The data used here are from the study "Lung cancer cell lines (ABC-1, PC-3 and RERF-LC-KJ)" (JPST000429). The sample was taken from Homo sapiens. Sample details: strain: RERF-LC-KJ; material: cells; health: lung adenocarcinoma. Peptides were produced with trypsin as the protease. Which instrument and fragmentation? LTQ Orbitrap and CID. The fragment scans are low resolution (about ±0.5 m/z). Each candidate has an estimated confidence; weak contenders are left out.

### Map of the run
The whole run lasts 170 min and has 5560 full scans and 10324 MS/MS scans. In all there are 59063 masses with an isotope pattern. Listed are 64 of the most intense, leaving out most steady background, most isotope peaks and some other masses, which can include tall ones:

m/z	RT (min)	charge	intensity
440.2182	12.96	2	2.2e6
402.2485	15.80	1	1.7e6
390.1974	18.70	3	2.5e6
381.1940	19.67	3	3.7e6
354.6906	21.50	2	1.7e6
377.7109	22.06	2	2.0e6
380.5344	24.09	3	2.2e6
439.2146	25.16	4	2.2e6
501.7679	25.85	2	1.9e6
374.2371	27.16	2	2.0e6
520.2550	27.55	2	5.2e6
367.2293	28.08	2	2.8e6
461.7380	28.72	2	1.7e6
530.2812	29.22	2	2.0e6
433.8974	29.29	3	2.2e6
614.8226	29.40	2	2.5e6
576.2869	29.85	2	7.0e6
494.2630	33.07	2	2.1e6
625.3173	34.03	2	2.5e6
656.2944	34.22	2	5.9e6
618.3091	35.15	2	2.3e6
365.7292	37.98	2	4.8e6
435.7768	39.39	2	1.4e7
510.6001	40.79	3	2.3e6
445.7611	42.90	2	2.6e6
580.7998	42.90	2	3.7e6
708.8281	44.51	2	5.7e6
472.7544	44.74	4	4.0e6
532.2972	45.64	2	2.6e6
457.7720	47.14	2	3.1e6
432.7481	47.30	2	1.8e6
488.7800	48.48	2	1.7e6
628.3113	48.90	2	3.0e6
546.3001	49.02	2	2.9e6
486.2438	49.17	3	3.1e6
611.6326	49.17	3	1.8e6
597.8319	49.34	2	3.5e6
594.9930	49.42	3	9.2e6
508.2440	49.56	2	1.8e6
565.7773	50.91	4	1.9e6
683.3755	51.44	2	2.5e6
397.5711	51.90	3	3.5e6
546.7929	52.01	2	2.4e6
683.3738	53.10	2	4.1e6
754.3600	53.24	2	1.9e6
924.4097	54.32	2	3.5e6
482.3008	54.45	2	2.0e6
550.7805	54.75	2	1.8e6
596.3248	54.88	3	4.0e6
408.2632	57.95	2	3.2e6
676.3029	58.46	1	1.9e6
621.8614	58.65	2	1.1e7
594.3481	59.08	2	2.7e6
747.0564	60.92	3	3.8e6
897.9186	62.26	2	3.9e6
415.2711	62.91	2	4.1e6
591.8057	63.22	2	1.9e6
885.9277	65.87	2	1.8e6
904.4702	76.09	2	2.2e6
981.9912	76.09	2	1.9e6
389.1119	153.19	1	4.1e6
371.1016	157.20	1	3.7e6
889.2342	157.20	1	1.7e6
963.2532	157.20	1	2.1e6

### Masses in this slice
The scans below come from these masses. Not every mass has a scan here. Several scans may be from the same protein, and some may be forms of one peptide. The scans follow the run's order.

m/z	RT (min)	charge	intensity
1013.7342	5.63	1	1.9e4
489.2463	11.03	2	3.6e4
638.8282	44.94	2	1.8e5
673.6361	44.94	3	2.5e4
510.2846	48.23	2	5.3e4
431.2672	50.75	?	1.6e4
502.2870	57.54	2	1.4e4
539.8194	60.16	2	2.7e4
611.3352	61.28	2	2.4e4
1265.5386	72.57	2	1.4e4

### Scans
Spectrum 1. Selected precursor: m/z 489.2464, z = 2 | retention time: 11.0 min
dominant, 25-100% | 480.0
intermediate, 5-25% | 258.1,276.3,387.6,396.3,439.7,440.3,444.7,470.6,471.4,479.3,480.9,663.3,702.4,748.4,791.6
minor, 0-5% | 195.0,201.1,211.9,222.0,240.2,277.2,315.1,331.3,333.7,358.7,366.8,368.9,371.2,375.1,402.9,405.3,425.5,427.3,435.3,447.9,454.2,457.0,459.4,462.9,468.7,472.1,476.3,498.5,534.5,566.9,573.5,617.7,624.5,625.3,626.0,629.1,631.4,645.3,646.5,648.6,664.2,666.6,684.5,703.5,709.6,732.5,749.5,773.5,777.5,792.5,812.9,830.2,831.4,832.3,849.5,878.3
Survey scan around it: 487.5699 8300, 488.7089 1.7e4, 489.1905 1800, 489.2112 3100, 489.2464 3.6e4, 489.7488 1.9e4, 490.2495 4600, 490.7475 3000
Fragment ions: y2 +EK at 276.3, y3 +E at 405.3, y5 +EE at 663.3, y6 +K at 791.6, y6^2 at 396.3, y7^2 +S at 439.7, b6 at 702.4, b7 +E at 831.4, precursor-18^2 at 480.0, y5+i at 664.2, b6+i at 703.5, y6+i at 792.5
Best candidate: VSKEEEEK
Conf.: confident, 99%
Source protein: Ribonucleoside-diphosphate reductase large subunit (RRM1, P23921)

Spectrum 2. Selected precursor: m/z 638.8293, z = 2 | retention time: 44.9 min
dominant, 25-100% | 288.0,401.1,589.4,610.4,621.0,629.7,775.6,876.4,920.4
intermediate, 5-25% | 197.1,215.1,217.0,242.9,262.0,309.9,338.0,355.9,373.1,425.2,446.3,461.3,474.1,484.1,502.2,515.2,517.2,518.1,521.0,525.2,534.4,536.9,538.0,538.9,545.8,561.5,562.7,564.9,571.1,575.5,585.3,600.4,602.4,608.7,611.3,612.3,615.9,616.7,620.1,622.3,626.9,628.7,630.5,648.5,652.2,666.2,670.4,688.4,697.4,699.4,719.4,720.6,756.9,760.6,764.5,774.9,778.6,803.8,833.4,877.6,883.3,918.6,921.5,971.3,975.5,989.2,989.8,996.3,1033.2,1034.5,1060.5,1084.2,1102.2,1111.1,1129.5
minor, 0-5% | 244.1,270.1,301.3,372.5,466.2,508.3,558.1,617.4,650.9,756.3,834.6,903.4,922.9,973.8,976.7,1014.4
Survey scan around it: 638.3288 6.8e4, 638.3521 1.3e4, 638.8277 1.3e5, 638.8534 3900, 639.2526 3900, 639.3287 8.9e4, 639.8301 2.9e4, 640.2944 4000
Fragment ions: y7 at 775.6, y8 +T at 876.4, y10 +AI at 1060.5, b2 +SE at 217.0, b4 +AI at 401.1, b5 +T at 502.2, b9 at 918.6, b5-18 at 484.1, a4 at 373.1, b3 or y2 at 288.0, y4 or a5 at 474.1, y5 or b6 at 589.4, b7-18 or y6-18 at 670.4, y6 or b7 at 688.4, precursor-18^2 at 629.7, y8+i at 877.6
Best candidate: SEAITSVDDAIR
Conf.: confident, 99%
Source protein: Epidermal growth factor receptor kinase substrate 8-like protein 2 (EPS8L2, Q9H6S3)

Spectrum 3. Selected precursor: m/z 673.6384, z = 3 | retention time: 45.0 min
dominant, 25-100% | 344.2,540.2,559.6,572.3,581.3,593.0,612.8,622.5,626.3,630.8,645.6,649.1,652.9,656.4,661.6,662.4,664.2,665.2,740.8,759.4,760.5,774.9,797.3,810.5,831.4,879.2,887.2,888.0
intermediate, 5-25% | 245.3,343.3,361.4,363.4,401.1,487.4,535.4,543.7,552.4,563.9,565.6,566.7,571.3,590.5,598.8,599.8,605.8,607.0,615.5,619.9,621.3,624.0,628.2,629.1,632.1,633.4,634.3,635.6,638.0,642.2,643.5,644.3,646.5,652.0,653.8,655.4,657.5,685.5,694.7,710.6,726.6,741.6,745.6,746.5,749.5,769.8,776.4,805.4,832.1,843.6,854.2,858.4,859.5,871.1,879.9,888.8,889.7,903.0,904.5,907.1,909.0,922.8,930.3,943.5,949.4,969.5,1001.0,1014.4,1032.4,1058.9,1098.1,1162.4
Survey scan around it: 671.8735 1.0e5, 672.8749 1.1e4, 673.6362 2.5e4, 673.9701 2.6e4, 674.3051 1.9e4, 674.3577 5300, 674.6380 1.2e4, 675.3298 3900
Fragment ions: y3 +LIR at 401.1, y5 +DE at 645.6, y6 +N at 759.4, y7 +V at 858.4, y13^2 at 831.4, y14^2 +L at 888.0, b5 at 633.4, b8 +HM(ox)D at 1032.4, b9^2 +E at 581.3, b10^2 +V at 630.8, b12^2 +ND at 745.6, b15^2 +ELI at 922.8, b9-18^2 at 572.3, b5+i at 634.3, y5+i at 646.5, y6+i at 760.5
Best candidate: DELM(ox)QHM(ox)DEVNDELIR
Conf.: confident, 99%
Source protein: Epidermal growth factor receptor kinase substrate 8-like protein 2 (EPS8L2, Q9H6S3)

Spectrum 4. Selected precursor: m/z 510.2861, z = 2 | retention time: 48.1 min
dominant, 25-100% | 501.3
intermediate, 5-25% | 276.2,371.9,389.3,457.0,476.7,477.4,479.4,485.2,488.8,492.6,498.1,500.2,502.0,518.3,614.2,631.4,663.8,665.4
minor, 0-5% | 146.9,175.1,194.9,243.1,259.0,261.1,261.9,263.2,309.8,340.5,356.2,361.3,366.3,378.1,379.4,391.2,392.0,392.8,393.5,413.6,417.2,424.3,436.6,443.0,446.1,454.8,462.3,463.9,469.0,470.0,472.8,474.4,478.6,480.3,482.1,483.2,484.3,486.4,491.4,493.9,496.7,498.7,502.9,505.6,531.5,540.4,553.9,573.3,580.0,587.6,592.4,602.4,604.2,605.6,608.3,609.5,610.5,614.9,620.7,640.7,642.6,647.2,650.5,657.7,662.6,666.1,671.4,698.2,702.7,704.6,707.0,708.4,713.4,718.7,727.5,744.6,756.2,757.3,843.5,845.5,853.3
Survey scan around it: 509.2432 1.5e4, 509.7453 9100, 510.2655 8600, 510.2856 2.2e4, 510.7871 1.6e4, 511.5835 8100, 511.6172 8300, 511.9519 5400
Fragment ions: y4 at 518.3, y5 +L at 631.4, b7 at 845.5, b4-18 at 484.3, b4-17 at 485.2, a3 at 361.3, b3 or y3 at 389.3, precursor-18^2 at 501.3, b4-17+i at 486.4
Best candidate: QM(ox)LLELTR
Conf.: confident, 99%
Source protein: Bcl-2-like protein 13 (BCL2L13, Q9BXK5)

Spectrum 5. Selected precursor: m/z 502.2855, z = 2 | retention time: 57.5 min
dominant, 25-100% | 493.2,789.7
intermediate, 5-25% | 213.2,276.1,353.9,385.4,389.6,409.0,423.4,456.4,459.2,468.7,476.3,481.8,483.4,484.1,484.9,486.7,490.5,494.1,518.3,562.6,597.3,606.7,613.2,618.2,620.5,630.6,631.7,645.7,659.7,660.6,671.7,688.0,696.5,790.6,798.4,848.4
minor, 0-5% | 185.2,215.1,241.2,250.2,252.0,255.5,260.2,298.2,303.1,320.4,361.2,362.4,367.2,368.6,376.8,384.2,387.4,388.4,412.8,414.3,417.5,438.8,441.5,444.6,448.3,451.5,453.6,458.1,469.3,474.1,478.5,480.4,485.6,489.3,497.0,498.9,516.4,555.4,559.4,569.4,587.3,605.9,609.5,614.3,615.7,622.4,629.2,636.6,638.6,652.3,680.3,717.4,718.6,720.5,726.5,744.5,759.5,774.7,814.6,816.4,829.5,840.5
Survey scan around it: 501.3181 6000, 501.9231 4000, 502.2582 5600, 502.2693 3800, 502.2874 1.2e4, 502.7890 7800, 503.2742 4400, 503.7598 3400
Fragment ions: y3 +LTR at 389.6, y4 +E at 518.3, y5 +L at 631.7, b4 at 486.7, b5 +E at 615.7, precursor-18^2 at 493.2
Best candidate: QMLLELTR
Conf.: confident, 98%
Source protein: Bcl-2-like protein 13 (BCL2L13, Q9BXK5)

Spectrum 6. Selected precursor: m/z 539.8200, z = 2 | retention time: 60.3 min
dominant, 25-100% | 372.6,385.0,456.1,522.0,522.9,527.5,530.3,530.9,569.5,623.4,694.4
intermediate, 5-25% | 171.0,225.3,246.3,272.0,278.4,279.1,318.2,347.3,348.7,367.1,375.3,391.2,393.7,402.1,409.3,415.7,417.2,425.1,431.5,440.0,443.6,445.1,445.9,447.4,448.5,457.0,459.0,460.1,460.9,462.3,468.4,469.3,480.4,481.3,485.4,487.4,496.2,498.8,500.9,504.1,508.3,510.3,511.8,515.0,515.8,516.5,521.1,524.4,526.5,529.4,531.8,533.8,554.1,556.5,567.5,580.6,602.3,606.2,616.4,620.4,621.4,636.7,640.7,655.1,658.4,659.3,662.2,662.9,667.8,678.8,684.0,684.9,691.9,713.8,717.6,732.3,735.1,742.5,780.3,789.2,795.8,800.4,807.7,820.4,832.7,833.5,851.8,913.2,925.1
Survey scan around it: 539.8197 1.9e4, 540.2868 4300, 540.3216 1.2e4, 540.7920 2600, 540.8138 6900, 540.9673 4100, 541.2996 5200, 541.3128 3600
Fragment ions: y2 +AR at 246.3, y3 +T at 347.3, y4 +Y at 510.3, y5 +L at 623.4, y6 +A at 694.4, y8^2 +LL at 460.9, b3 +SAL at 272.0, b4 +L at 385.0, b5 +A at 456.1, b6 +L at 569.5, b7 +Y at 732.3, b8 +T at 833.5, precursor-18^2 at 530.9
Best candidate: SALLALYTAR
Conf.: confident, 99%
Source protein: Inositol polyphosphate 4-phosphatase type II (INPP4B, O15327)

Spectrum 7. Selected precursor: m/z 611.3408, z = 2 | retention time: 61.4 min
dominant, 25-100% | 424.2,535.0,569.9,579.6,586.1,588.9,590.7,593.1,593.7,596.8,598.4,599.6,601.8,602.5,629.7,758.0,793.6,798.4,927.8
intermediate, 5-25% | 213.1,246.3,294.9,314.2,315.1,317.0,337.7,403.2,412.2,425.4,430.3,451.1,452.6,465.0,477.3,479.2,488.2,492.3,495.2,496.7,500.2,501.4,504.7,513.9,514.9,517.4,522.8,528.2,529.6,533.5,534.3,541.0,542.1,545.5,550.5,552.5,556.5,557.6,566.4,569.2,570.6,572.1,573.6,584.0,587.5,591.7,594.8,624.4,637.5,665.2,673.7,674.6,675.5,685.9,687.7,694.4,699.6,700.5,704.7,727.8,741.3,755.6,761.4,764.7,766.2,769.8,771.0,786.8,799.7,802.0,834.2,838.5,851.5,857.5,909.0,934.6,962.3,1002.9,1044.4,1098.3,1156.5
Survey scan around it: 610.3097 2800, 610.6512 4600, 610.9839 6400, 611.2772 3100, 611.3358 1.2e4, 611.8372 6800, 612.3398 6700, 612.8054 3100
Fragment ions: y4 at 501.4, y5 +P at 598.4, y7 +SL at 798.4, y8 +E at 927.8, b2 +M(ox)F at 294.9, b3 +E at 424.2, b5 +SL at 624.4, precursor-18^2 at 601.8
Best candidate: M(ox)FESLPLQIK
Conf.: fairly confident, 85%
Alternative assignments: something unlisted (doubtful, 15%)
Source protein: Inositol polyphosphate 4-phosphatase type II (INPP4B, O15327)

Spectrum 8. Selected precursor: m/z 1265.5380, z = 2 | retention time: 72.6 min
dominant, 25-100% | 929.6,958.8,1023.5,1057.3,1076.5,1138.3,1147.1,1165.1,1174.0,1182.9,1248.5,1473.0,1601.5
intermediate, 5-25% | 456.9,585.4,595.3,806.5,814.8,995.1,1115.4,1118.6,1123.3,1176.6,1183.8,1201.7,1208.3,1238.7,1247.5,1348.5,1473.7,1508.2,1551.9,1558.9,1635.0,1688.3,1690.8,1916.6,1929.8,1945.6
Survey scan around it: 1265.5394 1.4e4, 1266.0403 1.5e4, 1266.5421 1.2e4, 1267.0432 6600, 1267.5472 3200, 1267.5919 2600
Fragment ions: y12 at 1473.7, y13 +Q at 1601.5, y16 +TQD at 1945.6, b4 at 456.9, b5 +Q at 585.4, b9 at 1057.3, b14 at 1688.3, b16 +EV at 1916.6
Best candidate: PEETQTQDQPM(ox)EEEEVETFAF
Conf.: fairly confident, 90%
Source protein: Heat shock protein HSP 90-alpha (HSP90AA1, P07900) (or a close relative)

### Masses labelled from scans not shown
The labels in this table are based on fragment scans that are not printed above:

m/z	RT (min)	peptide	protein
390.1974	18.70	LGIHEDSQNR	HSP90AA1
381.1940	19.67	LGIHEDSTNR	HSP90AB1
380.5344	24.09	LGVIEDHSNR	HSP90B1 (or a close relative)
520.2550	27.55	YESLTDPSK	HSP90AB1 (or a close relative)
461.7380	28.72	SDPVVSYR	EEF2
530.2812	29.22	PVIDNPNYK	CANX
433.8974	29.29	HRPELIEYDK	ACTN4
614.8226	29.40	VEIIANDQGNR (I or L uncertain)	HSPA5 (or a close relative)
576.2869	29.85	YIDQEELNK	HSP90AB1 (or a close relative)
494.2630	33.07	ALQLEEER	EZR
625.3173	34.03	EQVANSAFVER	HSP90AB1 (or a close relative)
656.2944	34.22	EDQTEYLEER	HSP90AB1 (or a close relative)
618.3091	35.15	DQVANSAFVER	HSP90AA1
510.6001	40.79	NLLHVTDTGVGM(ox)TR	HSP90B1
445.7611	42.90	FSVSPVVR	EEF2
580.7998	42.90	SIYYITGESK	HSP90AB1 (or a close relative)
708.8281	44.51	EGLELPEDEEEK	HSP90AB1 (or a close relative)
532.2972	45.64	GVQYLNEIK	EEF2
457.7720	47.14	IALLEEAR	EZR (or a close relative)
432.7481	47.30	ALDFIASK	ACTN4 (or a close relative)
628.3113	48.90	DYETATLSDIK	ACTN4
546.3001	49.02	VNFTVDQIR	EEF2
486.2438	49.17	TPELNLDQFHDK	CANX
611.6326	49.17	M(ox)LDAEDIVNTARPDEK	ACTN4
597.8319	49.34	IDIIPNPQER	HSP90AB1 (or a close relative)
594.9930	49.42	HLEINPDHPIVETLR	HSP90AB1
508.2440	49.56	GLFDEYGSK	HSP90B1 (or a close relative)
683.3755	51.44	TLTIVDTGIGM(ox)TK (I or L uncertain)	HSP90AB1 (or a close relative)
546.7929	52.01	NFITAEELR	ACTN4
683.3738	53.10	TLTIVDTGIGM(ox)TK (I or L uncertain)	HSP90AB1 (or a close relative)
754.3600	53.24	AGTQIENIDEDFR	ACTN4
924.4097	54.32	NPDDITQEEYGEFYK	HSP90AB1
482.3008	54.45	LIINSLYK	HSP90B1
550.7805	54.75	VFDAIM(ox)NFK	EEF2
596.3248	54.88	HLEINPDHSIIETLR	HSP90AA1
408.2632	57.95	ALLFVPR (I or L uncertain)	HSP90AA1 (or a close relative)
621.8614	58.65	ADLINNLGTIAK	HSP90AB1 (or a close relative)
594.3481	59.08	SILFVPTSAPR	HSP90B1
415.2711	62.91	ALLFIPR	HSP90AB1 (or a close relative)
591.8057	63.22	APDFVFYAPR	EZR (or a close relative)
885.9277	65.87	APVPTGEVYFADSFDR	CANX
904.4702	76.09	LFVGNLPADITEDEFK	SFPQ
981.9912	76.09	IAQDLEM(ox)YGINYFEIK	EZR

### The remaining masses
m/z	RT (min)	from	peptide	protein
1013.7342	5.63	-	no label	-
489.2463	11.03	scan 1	VSKEEEEK	RRM1
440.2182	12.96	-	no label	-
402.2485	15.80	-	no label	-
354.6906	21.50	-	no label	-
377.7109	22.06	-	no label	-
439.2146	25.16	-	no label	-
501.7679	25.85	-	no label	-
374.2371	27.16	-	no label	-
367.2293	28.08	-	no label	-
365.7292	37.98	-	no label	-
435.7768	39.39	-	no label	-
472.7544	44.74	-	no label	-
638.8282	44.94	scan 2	SEAITSVDDAIR	EPS8L2
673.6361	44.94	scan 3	DELM(ox)QHM(ox)DEVNDELIR	EPS8L2
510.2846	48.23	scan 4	QM(ox)LLELTR	BCL2L13
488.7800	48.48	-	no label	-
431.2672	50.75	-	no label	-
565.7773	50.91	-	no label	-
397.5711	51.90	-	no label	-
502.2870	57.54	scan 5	QMLLELTR	BCL2L13
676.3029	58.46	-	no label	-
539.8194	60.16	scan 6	SALLALYTAR	INPP4B
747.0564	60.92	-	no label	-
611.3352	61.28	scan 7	M(ox)FESLPLQIK	INPP4B
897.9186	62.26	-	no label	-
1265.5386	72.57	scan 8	PEETQTQDQPM(ox)EEEEVETFAF	HSP90AA1 (or a close relative)
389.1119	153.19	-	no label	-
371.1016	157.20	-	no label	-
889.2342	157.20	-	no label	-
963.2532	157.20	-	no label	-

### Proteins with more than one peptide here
- Scans 2 and 3: 2 peptides of Epidermal growth factor receptor kinase substrate 8-like protein 2 (EPS8L2, Q9H6S3). These scans cover residues 65-76 and 584-599 of its 715 residues.
- Scans 6 and 7: 2 peptides of Inositol polyphosphate 4-phosphatase type II (INPP4B, O15327). These scans cover residues 468-477 and 725-734 of its 924 residues.